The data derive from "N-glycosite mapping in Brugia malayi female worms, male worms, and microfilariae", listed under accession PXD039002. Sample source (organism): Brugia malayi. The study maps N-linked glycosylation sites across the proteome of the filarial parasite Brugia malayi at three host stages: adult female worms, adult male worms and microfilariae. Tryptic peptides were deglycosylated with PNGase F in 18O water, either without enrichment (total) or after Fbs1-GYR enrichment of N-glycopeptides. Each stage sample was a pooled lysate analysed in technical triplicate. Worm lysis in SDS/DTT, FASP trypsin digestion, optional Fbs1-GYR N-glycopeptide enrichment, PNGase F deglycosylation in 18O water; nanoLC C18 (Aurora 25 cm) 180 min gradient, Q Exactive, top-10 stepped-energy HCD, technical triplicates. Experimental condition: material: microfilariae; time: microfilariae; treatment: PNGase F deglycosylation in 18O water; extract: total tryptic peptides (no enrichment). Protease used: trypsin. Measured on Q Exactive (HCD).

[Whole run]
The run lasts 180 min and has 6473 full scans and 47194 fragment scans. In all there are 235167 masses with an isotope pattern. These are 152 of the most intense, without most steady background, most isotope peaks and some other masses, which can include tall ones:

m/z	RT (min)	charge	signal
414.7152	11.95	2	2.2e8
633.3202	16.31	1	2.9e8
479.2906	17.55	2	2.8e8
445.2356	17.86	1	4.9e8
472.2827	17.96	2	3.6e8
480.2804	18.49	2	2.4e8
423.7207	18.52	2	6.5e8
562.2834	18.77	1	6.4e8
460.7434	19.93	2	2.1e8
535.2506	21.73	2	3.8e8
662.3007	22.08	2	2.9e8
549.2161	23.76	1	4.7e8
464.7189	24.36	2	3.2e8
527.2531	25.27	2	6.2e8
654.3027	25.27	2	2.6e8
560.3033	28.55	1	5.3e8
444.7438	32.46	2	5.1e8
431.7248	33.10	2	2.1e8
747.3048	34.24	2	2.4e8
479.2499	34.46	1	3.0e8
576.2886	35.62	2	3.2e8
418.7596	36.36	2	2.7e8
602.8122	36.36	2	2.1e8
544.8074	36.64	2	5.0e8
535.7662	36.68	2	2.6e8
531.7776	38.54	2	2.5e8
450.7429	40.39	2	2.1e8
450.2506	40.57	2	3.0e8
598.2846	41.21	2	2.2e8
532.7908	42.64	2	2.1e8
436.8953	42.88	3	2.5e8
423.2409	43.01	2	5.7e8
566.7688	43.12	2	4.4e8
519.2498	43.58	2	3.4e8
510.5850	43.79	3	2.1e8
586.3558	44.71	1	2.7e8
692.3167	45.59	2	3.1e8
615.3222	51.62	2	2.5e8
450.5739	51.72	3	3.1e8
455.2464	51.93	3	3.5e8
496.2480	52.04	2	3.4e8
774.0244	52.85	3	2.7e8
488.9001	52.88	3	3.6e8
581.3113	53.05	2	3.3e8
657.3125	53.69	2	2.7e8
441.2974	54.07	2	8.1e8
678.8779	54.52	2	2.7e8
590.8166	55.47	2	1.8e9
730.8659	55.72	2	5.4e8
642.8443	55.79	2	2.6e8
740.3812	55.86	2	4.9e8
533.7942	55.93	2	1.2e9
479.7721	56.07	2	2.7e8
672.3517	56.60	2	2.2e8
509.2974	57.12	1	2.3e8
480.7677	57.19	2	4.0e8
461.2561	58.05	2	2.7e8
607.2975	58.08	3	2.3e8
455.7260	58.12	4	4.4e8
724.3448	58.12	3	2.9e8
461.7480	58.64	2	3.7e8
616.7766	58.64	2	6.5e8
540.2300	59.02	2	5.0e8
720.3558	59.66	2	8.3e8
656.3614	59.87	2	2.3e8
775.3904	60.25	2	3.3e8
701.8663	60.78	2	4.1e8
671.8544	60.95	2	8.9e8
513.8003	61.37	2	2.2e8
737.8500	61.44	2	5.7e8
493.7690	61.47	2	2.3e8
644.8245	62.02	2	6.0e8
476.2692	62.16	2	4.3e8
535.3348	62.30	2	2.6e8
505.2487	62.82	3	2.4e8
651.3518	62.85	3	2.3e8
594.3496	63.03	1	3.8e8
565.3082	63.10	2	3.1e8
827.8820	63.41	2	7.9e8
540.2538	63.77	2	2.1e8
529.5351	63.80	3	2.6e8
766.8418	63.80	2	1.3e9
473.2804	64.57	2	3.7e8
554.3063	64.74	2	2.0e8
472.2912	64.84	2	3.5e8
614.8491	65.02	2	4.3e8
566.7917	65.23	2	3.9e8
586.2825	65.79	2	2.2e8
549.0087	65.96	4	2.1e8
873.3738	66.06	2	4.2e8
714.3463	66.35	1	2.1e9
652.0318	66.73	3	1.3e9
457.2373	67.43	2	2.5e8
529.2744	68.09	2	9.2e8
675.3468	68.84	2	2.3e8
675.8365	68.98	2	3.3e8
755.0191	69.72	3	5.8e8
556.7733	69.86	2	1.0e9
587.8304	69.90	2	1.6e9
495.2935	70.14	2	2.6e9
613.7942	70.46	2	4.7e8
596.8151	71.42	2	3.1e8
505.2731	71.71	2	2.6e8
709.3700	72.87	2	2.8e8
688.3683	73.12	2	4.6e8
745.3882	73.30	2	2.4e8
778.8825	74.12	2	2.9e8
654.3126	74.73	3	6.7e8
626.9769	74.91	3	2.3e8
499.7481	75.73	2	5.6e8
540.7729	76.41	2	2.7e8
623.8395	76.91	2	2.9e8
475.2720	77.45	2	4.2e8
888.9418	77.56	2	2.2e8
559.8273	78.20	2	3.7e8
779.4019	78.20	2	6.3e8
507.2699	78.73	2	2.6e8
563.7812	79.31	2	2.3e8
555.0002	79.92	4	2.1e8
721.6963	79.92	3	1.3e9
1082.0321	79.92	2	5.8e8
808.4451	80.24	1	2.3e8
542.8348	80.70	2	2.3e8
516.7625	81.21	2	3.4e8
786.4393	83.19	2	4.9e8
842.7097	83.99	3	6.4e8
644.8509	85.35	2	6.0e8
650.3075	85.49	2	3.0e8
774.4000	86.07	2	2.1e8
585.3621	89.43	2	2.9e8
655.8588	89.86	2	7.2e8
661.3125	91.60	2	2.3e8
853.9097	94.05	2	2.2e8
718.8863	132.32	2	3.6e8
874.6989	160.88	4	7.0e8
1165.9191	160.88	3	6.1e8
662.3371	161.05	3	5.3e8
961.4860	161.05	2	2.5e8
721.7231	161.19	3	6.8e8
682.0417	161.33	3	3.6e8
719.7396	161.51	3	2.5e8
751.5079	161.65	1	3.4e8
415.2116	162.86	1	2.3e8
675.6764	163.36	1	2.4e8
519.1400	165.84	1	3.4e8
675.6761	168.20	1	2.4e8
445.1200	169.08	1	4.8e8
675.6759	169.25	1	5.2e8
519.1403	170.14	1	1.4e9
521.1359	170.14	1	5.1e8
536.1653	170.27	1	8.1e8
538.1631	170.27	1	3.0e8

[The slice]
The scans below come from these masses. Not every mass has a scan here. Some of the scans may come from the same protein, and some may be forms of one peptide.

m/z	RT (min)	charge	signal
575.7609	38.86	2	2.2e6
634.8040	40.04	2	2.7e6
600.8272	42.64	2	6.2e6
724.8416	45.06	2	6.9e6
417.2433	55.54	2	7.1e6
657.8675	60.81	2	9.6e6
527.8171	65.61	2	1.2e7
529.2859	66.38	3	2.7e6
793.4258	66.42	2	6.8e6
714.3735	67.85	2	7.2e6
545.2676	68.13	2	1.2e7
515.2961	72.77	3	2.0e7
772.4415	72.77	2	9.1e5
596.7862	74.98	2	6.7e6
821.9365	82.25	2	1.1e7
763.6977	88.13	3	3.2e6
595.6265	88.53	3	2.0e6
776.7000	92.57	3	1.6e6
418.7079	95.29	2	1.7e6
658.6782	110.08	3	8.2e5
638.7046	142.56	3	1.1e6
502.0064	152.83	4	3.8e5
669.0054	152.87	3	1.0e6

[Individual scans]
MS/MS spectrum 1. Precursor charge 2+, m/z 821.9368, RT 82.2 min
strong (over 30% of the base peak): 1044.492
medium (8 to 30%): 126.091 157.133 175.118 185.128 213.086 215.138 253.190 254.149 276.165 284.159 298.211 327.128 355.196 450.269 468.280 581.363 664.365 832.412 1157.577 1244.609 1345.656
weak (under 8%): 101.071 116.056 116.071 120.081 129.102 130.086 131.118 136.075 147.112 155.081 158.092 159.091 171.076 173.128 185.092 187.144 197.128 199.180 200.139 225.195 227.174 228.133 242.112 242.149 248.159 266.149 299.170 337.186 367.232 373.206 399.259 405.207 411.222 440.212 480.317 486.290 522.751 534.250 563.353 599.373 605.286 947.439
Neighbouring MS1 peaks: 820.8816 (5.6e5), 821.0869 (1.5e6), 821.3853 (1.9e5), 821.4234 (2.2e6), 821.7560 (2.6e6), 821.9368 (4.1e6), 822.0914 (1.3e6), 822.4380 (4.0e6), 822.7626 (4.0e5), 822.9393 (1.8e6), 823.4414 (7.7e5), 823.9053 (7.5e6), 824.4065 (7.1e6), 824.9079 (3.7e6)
Matched peaks:
mz,ion
1044.492,y9
157.133,a2
185.128,b2
327.128,internal PDN
468.280,b5-H2O
832.412,y7
1244.609,y11
276.165,y2
213.086,internal PD
581.363,b6-H2O
175.118,y1
215.138,internal IT
1157.577,y10
1345.656,y12
298.211,b3
486.290,b5
605.286,y5
299.170,internal NIA
399.259,b4
197.128,internal IT-H2O
405.207,y3
199.180,internal LI-CO
158.092,y1-NH3
599.373,b6
200.139,internal NI-CO
227.174,internal LI
228.133,internal NI
185.092,internal PD-CO
440.212,internal LPDN
947.439,y8
522.751,y9(2+)
187.144,internal IT-CO
534.250,y4
Suggested sequence: ALITSLPDNIAEETR
Confidence: 0.99

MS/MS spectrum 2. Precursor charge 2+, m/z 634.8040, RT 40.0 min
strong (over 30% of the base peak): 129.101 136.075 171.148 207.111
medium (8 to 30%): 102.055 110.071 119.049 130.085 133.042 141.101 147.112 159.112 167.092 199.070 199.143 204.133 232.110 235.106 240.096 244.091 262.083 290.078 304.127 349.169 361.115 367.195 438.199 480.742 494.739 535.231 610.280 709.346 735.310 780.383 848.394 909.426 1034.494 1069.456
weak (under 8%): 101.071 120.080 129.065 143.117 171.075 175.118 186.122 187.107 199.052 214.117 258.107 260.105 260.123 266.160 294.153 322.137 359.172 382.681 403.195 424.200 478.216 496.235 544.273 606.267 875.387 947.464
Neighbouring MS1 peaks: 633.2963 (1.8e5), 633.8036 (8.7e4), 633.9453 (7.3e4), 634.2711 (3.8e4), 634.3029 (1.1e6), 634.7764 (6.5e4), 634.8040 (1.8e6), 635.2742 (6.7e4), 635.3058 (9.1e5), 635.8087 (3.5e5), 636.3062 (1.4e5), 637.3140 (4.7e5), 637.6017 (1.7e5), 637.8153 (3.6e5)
Matched peaks:
mz,ion
136.075,immonium Y
207.111,a2
129.101,y1-H2O
848.394,y7
1034.494,y9
235.106,b2
304.127,b3-H2O
147.112,y1
735.310,y6
130.085,y1-NH3
349.169,y3
102.055,immonium E
322.137,b3
101.071,immonium Q
403.195,b4-H2O
947.464,y8
606.267,y5
478.216,y4
Suggested sequence: YASVIEQESDK
Confidence: 0.99
Probably mixed in: VVC(cam)EAVNEYGK (2+), giving b2 199.143, y2 204.133, b3 359.172, y3 367.195, y4 496.235, y5 610.280, y6 709.346, y7 780.383, y8 909.426, y9 1069.456

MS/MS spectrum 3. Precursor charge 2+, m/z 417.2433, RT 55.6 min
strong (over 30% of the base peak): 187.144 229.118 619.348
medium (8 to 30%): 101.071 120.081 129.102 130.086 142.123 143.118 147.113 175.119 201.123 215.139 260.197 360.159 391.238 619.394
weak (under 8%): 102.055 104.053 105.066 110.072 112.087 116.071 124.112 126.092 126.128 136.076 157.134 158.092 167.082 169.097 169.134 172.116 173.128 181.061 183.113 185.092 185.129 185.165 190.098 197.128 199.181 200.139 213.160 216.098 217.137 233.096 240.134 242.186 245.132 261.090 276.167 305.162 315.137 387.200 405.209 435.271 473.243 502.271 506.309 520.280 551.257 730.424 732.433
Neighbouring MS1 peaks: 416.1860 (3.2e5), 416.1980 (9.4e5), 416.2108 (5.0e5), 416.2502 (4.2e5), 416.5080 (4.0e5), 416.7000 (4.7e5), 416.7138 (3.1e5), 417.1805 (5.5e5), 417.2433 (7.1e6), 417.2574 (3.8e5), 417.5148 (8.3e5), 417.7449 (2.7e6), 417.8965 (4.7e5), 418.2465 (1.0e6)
Matched peaks:
mz,ion
187.144,a2
619.348,y5
229.118,internal VE
201.123,internal VE-CO
147.113,y1
129.102,y1-H2O
130.086,y1-NH3
215.139,b2
360.159,internal VEM
260.197,y2
391.238,y3
217.137,internal ML-CO
520.280,y4
104.053,immonium M
102.055,immonium E
233.096,internal EM-CO
185.165,internal IV-CO
197.128,b2-H2O
261.090,internal EM
213.160,internal IV
473.243,internal IVEM
732.433,y6
502.271,y4-H2O
245.132,internal ML
242.186,y2-H2O
Suggested sequence: TIVEMLK
Confidence: 0.99

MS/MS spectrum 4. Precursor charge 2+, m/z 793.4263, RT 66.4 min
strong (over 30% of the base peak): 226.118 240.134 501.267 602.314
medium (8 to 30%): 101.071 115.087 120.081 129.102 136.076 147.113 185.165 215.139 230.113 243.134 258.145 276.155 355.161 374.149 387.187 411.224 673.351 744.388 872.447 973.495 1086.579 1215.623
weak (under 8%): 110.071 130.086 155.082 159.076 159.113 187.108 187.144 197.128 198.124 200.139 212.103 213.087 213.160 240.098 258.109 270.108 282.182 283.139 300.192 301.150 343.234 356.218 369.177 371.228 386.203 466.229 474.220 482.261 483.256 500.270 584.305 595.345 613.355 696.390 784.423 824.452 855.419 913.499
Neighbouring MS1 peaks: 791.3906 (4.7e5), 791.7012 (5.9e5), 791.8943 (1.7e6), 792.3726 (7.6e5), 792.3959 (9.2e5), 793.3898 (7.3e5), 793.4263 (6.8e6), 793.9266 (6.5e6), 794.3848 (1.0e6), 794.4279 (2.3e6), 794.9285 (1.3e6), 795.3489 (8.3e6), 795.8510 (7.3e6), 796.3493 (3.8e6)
Matched peaks:
mz,ion
501.267,y4
240.134,b3-H2O
226.118,internal PQ
602.314,y5
258.145,b3
973.495,y9
744.388,y7
243.134,internal LE
673.351,y6
1086.579,y10
215.139,internal LT
355.161,internal PQE
387.187,y3-NH3
872.447,y8
129.102,y1-H2O
1215.623,y11
276.155,y2
101.071,immonium Q
185.165,internal VL-CO
230.113,internal TQ
147.113,y1
386.203,y3-H2O
500.270,b5
482.261,b5-H2O
159.076,b2
213.160,internal VL
855.419,y8-NH3
371.228,b4
197.128,internal LT-H2O
913.499,b9
198.124,internal PQ-CO
187.108,internal SV
130.086,y1-NH3
159.113,internal SV-CO
343.234,a4
483.256,y4-H2O
595.345,b6-H2O
212.103,internal TQ-H2O
784.423,precursor-H2O(2+)
613.355,b6
240.098,internal QE-H2O
584.305,y5-H2O
258.109,internal QE
824.452,b8-H2O
301.150,internal TQA
283.139,internal TQA-H2O
356.218,internal LEL
187.144,internal LT-CO
300.192,internal SVL
282.182,internal SVL-H2O
696.390,b7-H2O
Suggested sequence: ASVLELTQAATPQEK
Confidence: 0.99

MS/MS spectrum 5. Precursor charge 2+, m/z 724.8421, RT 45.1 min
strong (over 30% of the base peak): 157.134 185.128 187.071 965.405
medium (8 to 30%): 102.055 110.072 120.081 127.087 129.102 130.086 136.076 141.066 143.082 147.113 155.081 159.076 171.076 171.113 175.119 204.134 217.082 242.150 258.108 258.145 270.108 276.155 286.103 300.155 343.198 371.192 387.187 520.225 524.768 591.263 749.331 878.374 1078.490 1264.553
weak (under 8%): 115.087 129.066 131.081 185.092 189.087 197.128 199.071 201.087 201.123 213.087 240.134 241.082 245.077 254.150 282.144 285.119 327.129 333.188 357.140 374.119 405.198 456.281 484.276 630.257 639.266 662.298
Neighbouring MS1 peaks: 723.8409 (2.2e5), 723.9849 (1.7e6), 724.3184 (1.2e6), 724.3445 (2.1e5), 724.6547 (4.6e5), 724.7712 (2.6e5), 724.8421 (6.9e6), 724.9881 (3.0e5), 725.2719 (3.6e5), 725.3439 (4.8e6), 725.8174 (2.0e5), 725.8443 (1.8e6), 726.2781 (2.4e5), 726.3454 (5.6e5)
Matched peaks:
mz,ion
157.134,a2
965.405,y9
185.128,b2
187.071,internal GE
129.102,y1-H2O
371.192,b4
1264.553,y12
159.076,internal SA
1078.490,y10
749.331,y7
242.150,b3
300.155,internal IGE
147.113,y1
102.055,immonium E
130.086,y1-NH3
258.145,y2-H2O
387.187,y3-H2O
217.082,internal SE
520.225,y4
878.374,y8
141.066,internal SA-H2O
591.263,y5
143.082,internal AA
276.155,y2
343.198,a4
258.108,internal AAD
171.113,internal IG
662.298,y6
199.071,internal SE-H2O
245.077,internal DE
456.281,a5
201.123,internal IS
282.144,internal IGE-H2O
189.087,internal SE-CO
374.119,internal DEE
405.198,y3
131.081,internal SA-CO
484.276,b5
115.087,internal AA-CO
Suggested sequence: AIGEISESAADEEK
Confidence: 0.99

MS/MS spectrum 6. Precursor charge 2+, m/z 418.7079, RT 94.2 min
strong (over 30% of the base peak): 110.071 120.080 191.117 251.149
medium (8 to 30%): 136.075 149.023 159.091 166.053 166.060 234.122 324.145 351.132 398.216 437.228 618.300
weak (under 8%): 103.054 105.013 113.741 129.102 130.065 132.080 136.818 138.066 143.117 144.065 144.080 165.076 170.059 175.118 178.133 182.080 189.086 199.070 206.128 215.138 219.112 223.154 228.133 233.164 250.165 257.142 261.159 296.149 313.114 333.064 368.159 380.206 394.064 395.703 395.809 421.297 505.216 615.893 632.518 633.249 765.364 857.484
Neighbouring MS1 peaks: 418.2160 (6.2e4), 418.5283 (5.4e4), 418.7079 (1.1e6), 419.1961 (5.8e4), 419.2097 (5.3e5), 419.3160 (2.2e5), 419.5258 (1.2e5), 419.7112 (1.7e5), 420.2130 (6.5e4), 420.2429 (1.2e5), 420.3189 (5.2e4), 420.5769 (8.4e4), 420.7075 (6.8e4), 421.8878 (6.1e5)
Matched peaks: no assignments
Suggested sequence: none found

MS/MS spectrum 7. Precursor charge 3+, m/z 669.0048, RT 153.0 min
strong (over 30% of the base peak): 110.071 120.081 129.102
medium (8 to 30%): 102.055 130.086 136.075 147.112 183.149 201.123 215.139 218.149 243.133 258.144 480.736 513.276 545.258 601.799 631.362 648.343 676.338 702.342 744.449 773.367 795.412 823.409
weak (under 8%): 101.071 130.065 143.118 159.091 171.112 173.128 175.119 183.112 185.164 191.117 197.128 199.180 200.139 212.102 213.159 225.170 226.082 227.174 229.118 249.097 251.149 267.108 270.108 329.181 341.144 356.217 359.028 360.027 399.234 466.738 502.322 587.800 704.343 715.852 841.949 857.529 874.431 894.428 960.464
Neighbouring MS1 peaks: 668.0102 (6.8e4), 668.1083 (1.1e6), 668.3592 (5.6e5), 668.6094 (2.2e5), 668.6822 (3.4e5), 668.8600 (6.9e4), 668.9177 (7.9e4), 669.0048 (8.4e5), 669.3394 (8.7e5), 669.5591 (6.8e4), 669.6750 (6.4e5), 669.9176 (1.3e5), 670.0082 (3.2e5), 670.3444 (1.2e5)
Matched peaks:
mz,ion
110.071,immonium H
120.081,immonium F
129.102,y1-H2O
136.075,immonium Y
545.258,b8(2+)
823.409,b6
243.133,internal IE
130.086,y1-NH3
147.112,y1
795.412,a6
480.736,b7(2+)
648.343,a5
218.149,y2
215.139,internal IE-CO
773.367,b12(2+)
102.055,immonium E
676.338,b5
513.276,b4
201.123,y2-NH3
601.799,b9(2+)
399.234,b3
329.181,y3-H2O
894.428,b14(2+)
267.108,internal HE
229.118,internal VE
185.164,internal LV-CO
191.117,b3-H2O(2+)
704.343,y6
715.852,b11(2+)
200.139,y2-H2O
960.464,b7
249.097,internal HE-H2O
213.159,internal LV
Suggested sequence: RIENYFHELVEDIEAK
Confidence: 0.99

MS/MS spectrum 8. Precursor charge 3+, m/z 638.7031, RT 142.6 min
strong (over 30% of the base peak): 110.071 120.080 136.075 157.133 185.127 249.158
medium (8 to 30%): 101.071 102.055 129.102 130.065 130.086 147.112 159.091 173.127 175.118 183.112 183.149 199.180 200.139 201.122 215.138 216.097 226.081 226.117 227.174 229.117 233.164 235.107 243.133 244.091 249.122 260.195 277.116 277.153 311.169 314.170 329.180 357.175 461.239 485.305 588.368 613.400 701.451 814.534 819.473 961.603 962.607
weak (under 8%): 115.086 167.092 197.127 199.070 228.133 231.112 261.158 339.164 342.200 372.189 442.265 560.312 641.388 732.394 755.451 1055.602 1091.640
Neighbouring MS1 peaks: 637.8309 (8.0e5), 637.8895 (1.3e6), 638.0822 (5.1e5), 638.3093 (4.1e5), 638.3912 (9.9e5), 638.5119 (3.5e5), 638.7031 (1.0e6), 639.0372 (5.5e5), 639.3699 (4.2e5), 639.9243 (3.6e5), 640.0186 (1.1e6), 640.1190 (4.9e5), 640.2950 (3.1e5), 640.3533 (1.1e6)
Matched peaks:
mz,ion
136.075,immonium Y
249.158,a2
129.102,y1-H2O
147.112,y1
102.055,immonium E
130.086,y1-NH3
101.071,immonium Q
260.195,y2
485.305,y4
819.473,y14(2+)
277.153,b2
357.175,internal LEN
613.400,y5
339.164,internal LEN-H2O
1055.602,y9
641.388,y11(2+)
342.200,internal LID
Suggested sequence: YLENILIDIVDKPQIK
Confidence: 0.90
Probably mixed in: ALEFIISQILK (2+), giving b2 185.127, b3 314.170, b4 461.239, y5 588.368, y6 701.451, y7 814.534, y8 961.603

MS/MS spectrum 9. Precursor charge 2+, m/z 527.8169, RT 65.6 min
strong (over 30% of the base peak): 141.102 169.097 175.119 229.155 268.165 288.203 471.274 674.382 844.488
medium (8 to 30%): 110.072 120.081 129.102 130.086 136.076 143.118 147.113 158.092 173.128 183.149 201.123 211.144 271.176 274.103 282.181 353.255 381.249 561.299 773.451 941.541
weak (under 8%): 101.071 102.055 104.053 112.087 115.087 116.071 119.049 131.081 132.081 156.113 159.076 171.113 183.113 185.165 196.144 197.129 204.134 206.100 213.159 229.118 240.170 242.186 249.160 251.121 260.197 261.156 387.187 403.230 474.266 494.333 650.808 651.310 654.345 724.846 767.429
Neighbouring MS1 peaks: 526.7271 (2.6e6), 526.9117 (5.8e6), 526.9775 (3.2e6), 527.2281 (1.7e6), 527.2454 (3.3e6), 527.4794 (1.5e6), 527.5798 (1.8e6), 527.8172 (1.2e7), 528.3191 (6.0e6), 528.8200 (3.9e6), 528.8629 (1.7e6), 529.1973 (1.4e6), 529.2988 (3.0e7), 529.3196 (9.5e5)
Matched peaks:
mz,ion
288.203,y2
169.097,internal PA
674.382,y6
471.274,y9(2+)
141.102,internal PA-CO
844.488,y8
175.119,y1
268.165,internal PAV
561.299,y5
773.451,y7
211.144,b2
201.123,internal IS
183.149,a2
941.541,y9
381.249,b4
282.181,b3
173.128,internal IS-CO
353.255,a4
271.176,y2-NH3
143.118,internal AV-CO
158.092,y1-NH3
274.103,internal SAD
767.429,b8
185.165,internal VI-CO
387.187,internal ISAD
474.266,y4
171.113,internal AV
183.113,internal IS-H2O
112.087,immonium R-NH3
403.230,y3
159.076,internal SA
494.333,b5
229.118,internal DL
131.081,internal SA-CO
213.159,internal VI
Suggested sequence: IPAVISADLR
Confidence: 0.99

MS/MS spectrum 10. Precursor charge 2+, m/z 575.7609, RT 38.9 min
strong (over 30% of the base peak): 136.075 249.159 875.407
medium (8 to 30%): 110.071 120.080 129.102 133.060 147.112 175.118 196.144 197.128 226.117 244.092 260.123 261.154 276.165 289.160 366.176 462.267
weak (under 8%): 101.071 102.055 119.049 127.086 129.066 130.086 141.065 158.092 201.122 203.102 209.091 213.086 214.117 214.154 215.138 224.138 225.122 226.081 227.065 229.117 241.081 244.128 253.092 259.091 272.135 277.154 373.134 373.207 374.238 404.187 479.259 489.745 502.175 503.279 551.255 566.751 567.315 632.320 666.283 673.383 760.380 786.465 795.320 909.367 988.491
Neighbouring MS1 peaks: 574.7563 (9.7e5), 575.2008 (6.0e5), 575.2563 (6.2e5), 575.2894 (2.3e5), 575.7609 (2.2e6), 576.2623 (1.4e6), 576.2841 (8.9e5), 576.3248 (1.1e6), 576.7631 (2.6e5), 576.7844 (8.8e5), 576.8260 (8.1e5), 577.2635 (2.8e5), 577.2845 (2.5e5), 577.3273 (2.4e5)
Matched peaks:
mz,ion
289.160,y2
120.080,immonium F
175.118,y1
566.751,precursor-H2O(2+)
909.367,y7
158.092,y1-NH3
101.071,a1
272.135,y2-NH3
666.283,y5
214.154,a2
551.255,y4
102.055,immonium E
225.122,b2-NH3
404.187,y3
795.320,y6
224.138,b2-H2O
Suggested sequence: QLNEDFDNR
Confidence: 0.99
Probably mixed in: YIDQEELNK (2+), giving y1 147.112, y2 261.154, b2 277.154, y3 374.238, y4 503.279, y5 632.320, y6 760.380, y7 875.407, y8 988.491

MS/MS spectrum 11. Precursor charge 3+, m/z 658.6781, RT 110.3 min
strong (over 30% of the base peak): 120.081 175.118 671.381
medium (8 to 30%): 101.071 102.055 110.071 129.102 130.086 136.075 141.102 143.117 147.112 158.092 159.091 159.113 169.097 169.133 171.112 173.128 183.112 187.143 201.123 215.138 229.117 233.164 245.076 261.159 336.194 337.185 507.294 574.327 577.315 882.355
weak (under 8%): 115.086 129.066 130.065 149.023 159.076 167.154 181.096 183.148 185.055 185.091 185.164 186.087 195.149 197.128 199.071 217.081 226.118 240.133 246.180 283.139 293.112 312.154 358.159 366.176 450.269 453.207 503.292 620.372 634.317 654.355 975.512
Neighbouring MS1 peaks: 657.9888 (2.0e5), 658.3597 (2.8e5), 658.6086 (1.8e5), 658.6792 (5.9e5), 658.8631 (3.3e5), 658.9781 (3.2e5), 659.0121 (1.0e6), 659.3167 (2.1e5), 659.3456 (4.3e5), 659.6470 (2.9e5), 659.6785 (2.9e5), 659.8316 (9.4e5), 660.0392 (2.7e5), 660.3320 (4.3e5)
Matched peaks:
mz,ion
671.381,y6
120.081,immonium F
175.118,y1
233.164,a2
336.194,y6(2+)
261.159,b2
574.327,y5
102.055,immonium E
158.092,y1-NH3
503.292,y4
283.139,internal PAN
358.159,internal DEL
654.355,y6-NH3
Suggested sequence: LFEDELTLDNLPANTLR
Confidence: 0.90

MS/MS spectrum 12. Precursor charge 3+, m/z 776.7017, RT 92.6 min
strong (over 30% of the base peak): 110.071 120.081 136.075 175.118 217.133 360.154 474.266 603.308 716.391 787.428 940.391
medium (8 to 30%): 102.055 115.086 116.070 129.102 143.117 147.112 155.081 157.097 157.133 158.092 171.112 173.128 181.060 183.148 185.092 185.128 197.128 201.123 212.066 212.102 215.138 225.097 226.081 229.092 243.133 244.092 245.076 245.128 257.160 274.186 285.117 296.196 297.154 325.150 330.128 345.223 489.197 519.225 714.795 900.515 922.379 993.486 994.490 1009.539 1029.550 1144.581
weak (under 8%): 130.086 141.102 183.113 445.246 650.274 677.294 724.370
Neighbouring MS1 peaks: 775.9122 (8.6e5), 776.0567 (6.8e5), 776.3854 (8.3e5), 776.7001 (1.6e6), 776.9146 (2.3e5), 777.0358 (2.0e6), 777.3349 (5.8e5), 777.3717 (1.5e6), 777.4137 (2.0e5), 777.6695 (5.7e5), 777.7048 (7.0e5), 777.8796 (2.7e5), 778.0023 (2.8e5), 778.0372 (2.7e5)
Matched peaks:
mz,ion
787.428,y7
120.081,immonium F
716.391,y6
110.071,immonium H
603.308,y5
175.118,y1
360.154,internal PFD
217.133,internal PF-CO
940.391,b8
474.266,y4
900.515,y8
922.379,b8-H2O
102.055,a1
345.223,y3
1144.581,y10
714.795,b12(2+)
274.186,y2
185.128,internal IA
245.076,internal DE
226.081,b2-H2O
245.128,internal PF
244.092,b2
489.197,internal PFDE
157.133,internal IA-CO
243.133,internal EI
215.138,internal EI-CO
158.092,y1-NH3
519.225,b9(2+)
1029.550,y9
330.128,internal EEA
143.117,internal AV-CO
325.150,b3-H2O
171.112,internal AV
212.102,internal NP
257.160,y2-NH3
225.097,internal HS
677.294,b6-H2O
650.274,b11(2+)
Suggested sequence: ENVQHSMNPFDEIALEEAVR
Confidence: 0.99

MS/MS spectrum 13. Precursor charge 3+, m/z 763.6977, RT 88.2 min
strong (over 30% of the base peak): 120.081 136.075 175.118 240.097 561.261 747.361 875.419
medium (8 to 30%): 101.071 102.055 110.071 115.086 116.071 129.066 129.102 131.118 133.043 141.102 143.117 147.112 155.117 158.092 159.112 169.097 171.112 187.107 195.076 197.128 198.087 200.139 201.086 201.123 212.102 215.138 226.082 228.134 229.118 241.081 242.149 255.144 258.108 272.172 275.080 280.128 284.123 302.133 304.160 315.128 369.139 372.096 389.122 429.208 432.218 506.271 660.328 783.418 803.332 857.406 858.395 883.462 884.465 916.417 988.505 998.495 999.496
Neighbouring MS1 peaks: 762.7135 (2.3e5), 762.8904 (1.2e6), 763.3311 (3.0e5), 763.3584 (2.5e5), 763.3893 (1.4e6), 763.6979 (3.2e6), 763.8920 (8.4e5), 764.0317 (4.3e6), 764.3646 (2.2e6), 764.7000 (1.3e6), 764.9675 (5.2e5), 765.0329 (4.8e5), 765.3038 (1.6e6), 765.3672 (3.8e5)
Matched peaks:
mz,ion
747.361,y6
175.118,y1
875.419,y7
561.261,y4
240.097,internal QE-H2O
101.071,immonium Q
258.108,internal QE
102.055,immonium E
432.218,y3
660.328,y5
988.505,y8
302.133,b3
159.112,a2
133.043,immonium C(cam)
242.149,internal LQ
858.395,y7-NH3
201.123,internal DL-CO
158.092,y1-NH3
187.107,b2
916.417,b8
169.097,b2-H2O
429.208,y7-H2O(2+)
304.160,y2
284.123,b3-H2O
803.332,b7
857.406,y7-H2O
275.080,internal C(cam)N
200.139,internal NL-CO
229.118,internal DL
228.134,internal NL
389.122,internal C(cam)NN
Suggested sequence: VSDLC(cam)NNLQEQLQSVEQER
Confidence: 0.99

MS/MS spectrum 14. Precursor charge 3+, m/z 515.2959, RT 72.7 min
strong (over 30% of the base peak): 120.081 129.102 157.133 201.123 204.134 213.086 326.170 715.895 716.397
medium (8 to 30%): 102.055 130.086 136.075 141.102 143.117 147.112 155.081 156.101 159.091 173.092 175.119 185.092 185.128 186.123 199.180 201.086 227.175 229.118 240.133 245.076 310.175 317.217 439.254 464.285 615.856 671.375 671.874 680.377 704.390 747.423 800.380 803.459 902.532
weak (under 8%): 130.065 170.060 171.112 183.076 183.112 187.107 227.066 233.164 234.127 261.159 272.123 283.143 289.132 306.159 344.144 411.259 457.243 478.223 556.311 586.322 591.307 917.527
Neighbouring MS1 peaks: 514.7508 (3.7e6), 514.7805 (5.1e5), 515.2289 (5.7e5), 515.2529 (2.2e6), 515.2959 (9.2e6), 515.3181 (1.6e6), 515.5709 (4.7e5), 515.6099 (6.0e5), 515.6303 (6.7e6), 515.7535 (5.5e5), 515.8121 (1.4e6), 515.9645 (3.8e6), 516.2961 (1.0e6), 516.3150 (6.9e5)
Matched peaks:
mz,ion
129.102,y1-H2O
120.081,immonium F
157.133,a2
204.134,y2
326.170,internal PDL
716.397,y13(2+)+i
715.895,y13(2+)
147.112,y1
680.377,y12(2+)
902.532,y8
185.128,b2
130.086,y1-NH3
464.285,y4
102.055,immonium E
615.856,y11(2+)
317.217,y3
671.874,y12-H2O(2+)+i
671.375,y12-H2O(2+)
186.123,y2-H2O
439.254,internal PDLI
187.107,y2-NH3
272.123,internal AEA
586.322,internal PDLIF
Suggested sequence: IAEAEKPDLIFLGK
Confidence: 0.99

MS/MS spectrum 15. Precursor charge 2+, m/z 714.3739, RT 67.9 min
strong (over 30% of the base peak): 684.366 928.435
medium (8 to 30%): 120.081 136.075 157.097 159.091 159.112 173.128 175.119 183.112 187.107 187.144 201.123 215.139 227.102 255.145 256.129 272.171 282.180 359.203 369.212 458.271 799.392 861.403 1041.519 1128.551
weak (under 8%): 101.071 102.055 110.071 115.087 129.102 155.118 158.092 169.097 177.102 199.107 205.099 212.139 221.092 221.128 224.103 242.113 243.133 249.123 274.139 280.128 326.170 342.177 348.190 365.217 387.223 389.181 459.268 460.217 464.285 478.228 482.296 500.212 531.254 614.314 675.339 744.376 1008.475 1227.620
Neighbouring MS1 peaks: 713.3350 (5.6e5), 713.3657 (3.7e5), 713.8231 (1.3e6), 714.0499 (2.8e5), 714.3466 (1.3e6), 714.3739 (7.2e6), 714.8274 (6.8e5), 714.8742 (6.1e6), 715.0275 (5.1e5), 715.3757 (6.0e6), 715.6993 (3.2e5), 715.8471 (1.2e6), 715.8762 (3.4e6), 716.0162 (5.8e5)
Matched peaks:
mz,ion
684.366,y6
928.435,y8
201.123,b2
173.128,a2
1128.551,y10
799.392,y7
282.180,b3-H2O
359.203,y3
227.102,internal PE
458.271,y4
1041.519,y9
175.119,y1
255.145,y2-NH3
272.171,y2
369.212,b4-H2O
159.112,internal SV-CO
187.107,internal SV
215.139,internal LE-CO
256.129,internal SVS-H2O
183.112,b2-H2O
199.107,internal PE-CO
387.223,b4
274.139,internal SVS
326.170,internal PEV
102.055,immonium E
744.376,b7
482.296,b5-H2O
1227.620,y11
158.092,y1-NH3
614.314,y11(2+)
169.097,internal SV-H2O
342.177,y3-NH3
243.133,internal LE
Suggested sequence: LSVSLEDPEVSPR
Confidence: 0.99

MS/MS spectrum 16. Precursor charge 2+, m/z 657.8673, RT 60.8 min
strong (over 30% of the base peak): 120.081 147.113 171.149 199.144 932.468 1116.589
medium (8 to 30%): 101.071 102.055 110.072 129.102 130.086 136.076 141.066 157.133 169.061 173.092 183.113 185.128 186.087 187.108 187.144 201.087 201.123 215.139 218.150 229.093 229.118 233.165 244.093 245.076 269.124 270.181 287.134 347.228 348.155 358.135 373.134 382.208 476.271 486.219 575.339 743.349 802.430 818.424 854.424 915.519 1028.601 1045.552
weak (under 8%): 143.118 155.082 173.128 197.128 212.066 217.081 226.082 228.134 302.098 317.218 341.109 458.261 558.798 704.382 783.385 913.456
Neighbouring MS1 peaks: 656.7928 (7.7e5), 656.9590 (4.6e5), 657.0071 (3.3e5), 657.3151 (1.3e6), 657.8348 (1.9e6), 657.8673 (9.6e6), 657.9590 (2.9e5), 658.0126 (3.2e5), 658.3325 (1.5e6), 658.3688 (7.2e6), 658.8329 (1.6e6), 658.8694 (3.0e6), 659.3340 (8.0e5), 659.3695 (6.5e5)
Matched peaks:
mz,ion
171.149,a2
199.144,b2
1116.589,y10
932.468,y8
147.113,y1
270.181,b3
129.102,y1-H2O
130.086,y1-NH3
1045.552,y9
347.228,y3
102.055,immonium E
818.424,y7
476.271,y4
575.339,y5
358.135,internal NNE
558.798,y10(2+)
458.261,y4-H2O
704.382,y6
Suggested sequence: VVALNNEVESLK
Confidence: 0.99

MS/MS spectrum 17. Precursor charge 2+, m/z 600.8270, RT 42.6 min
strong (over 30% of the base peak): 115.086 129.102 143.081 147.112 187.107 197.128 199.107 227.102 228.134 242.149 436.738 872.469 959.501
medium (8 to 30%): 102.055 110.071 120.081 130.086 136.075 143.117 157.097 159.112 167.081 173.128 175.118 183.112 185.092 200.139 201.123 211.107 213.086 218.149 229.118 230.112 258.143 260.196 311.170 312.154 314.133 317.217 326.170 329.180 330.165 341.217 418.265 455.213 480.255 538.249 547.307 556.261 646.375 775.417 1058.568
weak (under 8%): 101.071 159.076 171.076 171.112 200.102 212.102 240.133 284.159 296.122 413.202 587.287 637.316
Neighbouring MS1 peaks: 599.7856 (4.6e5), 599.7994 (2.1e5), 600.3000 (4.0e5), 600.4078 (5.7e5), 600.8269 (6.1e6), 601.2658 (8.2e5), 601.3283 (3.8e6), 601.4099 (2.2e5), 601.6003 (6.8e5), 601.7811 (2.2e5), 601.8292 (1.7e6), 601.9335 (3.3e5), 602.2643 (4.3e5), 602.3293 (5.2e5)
Matched peaks:
mz,ion
872.469,y8
227.102,internal PE
436.738,y8(2+)
959.501,y9
143.081,b2
115.086,a2
129.102,y1-H2O
147.112,y1
187.107,internal VS
242.149,b3
199.107,internal PE-CO
326.170,internal PEV
329.180,b4
218.149,y2
646.375,y6
130.086,y1-NH3
480.255,y9(2+)
185.092,internal SP
314.133,internal SPE
312.154,internal VET-H2O
157.097,internal SP-CO
775.417,y7
455.213,internal PEVE
201.123,y2-NH3
1058.568,y10
102.055,immonium E
200.139,y2-H2O
418.265,y4
211.107,internal EV-H2O
229.118,internal EV
159.112,internal VS-CO
317.217,y3
330.165,internal VET
547.307,y5
258.143,internal AVS
143.117,internal AV-CO
556.261,internal PEVET
311.170,b4-H2O
167.081,internal SP-H2O
284.159,internal VSP
171.112,internal AV
240.133,internal AVS-H2O
413.202,internal VSPE
296.122,internal SPE-H2O
Suggested sequence: AAVSPEVETVAK
Confidence: 0.99

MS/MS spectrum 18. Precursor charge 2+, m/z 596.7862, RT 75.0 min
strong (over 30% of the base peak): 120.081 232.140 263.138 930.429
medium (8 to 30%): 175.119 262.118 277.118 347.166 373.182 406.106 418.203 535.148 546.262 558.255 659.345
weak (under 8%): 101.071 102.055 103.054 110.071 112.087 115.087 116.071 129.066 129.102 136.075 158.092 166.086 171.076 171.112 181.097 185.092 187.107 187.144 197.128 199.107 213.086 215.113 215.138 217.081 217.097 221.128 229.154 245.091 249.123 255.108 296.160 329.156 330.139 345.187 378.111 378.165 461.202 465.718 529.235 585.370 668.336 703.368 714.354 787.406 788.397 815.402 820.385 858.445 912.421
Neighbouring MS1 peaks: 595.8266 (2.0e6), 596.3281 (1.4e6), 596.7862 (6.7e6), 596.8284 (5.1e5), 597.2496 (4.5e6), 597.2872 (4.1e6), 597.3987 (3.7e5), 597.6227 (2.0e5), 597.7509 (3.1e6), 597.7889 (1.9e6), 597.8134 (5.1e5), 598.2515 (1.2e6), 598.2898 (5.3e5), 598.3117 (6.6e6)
Matched peaks:
mz,ion
120.081,immonium F
263.138,y2
930.429,b8
546.262,y9(2+)
373.182,b3
558.255,internal PPTFD
112.087,immonium R-NH3
815.402,b7
185.092,internal DP-CO
221.128,internal TF-CO
787.406,a7
171.112,internal PT-CO
378.165,y3
199.107,internal PT
217.081,b2
166.086,y1
345.187,a3
213.086,internal DP
461.202,internal PTFD
181.097,internal PT-H2O
296.160,internal PPT
249.123,internal TF
465.718,b8(2+)
912.421,b8-H2O
668.336,b6
820.385,y7
Suggested sequence: TDRPPTFDPF
Confidence: 0.99

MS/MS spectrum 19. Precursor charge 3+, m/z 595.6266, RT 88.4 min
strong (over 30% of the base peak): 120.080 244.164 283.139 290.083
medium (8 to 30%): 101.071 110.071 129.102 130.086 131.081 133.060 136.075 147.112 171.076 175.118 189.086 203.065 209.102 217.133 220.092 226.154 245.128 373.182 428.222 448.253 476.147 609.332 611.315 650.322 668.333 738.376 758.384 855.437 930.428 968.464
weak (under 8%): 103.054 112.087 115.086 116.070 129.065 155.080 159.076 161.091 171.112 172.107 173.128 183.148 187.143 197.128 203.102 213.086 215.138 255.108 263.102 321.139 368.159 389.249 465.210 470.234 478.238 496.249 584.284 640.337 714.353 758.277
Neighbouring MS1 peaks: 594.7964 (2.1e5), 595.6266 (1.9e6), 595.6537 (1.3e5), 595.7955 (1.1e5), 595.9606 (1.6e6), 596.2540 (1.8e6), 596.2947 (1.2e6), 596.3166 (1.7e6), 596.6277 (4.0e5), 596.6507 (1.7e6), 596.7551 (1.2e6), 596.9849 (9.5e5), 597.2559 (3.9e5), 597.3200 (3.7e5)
Compared with scan 18, this peptide measures about 592.30 Da heavier. The peaks in common include scan 18's b3, b6 and b8. Moved by the same mass: scan 18's y1 to 758.384 (y6 here), y2 to 855.437 (y7 here).
Matched peaks:
mz,ion
120.080,immonium F
244.164,y2
136.075,immonium Y
217.133,internal PF-CO
855.437,y7
930.428,b8
611.315,y5
129.102,y1-H2O
373.182,b3
428.222,y7(2+)
147.112,y1
650.322,b6-H2O
668.333,b6
226.154,y2-H2O
130.086,y1-NH3
245.128,internal PF
758.384,y6
448.253,y4
189.086,a2
112.087,immonium R-NH3
465.210,internal PFYG
640.337,a6
470.234,b4
263.102,internal FD
368.159,internal FYG
213.086,internal DP
Suggested sequence: TDRPPTFDPFYGFPK
Confidence: 0.99

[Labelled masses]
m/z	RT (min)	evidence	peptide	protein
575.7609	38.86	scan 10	QLNEDFDNR	Bm5288, isoform c (A0A5S6PPL0)
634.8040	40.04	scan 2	YASVIEQESDK	Electron transfer flavoprotein subunit beta (A0A0J9XNB9)
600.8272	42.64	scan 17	AAVSPEVETVAK	bma-letm-1
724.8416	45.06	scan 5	AIGEISESAADEEK	bma-letm-1
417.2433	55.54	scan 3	TIVEMLK	bma-letm-1
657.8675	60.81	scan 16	VVALNNEVESLK	Bm5288, isoform c (A0A5S6PPL0)
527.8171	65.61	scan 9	IPAVISADLR	Electron transfer flavoprotein subunit beta (A0A0J9XNB9)
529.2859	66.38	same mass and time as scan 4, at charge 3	ASVLELTQAATPQEK	bma-letm-1
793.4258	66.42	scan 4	ASVLELTQAATPQEK	bma-letm-1
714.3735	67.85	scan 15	LSVSLEDPEVSPR	NADH dehydrogenase [ubiquinone] 1 beta subcomplex subunit 7 (A0A0K0J8J6)
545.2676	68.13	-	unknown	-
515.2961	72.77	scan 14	IAEAEKPDLIFLGK	Electron transfer flavoprotein subunit beta (A0A0J9XNB9)
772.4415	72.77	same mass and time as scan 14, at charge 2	IAEAEKPDLIFLGK	Electron transfer flavoprotein subunit beta (A0A0J9XNB9)
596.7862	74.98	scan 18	TDRPPTFDPF	NADH dehydrogenase [ubiquinone] 1 beta subcomplex subunit 7 (A0A0K0J8J6)
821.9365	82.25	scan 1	ALITSLPDNIAEETR	bma-letm-1
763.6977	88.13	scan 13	VSDLC(cam)NNLQEQLQSVEQER	Bm5288, isoform c (A0A5S6PPL0)
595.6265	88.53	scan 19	TDRPPTFDPFYGFPK	NADH dehydrogenase [ubiquinone] 1 beta subcomplex subunit 7 (A0A0K0J8J6)
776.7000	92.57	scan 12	ENVQHSMNPFDEIALEEAVR	Electron transfer flavoprotein subunit beta (A0A0J9XNB9)
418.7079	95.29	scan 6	unknown	-
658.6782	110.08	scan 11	LFEDELTLDNLPANTLR	bma-letm-1
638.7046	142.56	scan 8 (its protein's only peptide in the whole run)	YLENILIDIVDKPQIK	Bma-puf-12 (rests on one peptide)
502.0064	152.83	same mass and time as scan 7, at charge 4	RIENYFHELVEDIEAK	Bm5288, isoform c (A0A5S6PPL0)
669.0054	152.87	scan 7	RIENYFHELVEDIEAK	Bm5288, isoform c (A0A5S6PPL0)

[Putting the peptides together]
- Scans 1, 3, 4, 5, 11 and 17: 6 peptides of Mitochondrial proton/calcium exchanger protein (bma-letm-1, A0A0H5S117). These scans cover residues 259-275, 384-398, 456-467, 478-492, 584-597 and 670-676 of its 751 residues.
- Scans 2, 9, 12 and 14: 4 peptides of Electron transfer flavoprotein subunit beta (Bm14024, A0A0J9XNB9). These scans cover residues 29-48, 108-121, 146-156 and 175-184 of its 253 residues.
- Scans 7, 10, 13 and 16: 4 peptides of Bm5288, isoform c (Bm1_11925, A0A5S6PPL0). These scans cover residues 351-359, 465-480, 494-512 and 1374-1385 of its 2278 residues.
- Scans 15, 18 and 19: 3 peptides of NADH dehydrogenase [ubiquinone] 1 beta subcomplex subunit 7 (Bm1_55795, A0A0K0J8J6). These scans cover residues 5-32 of its 132 residues.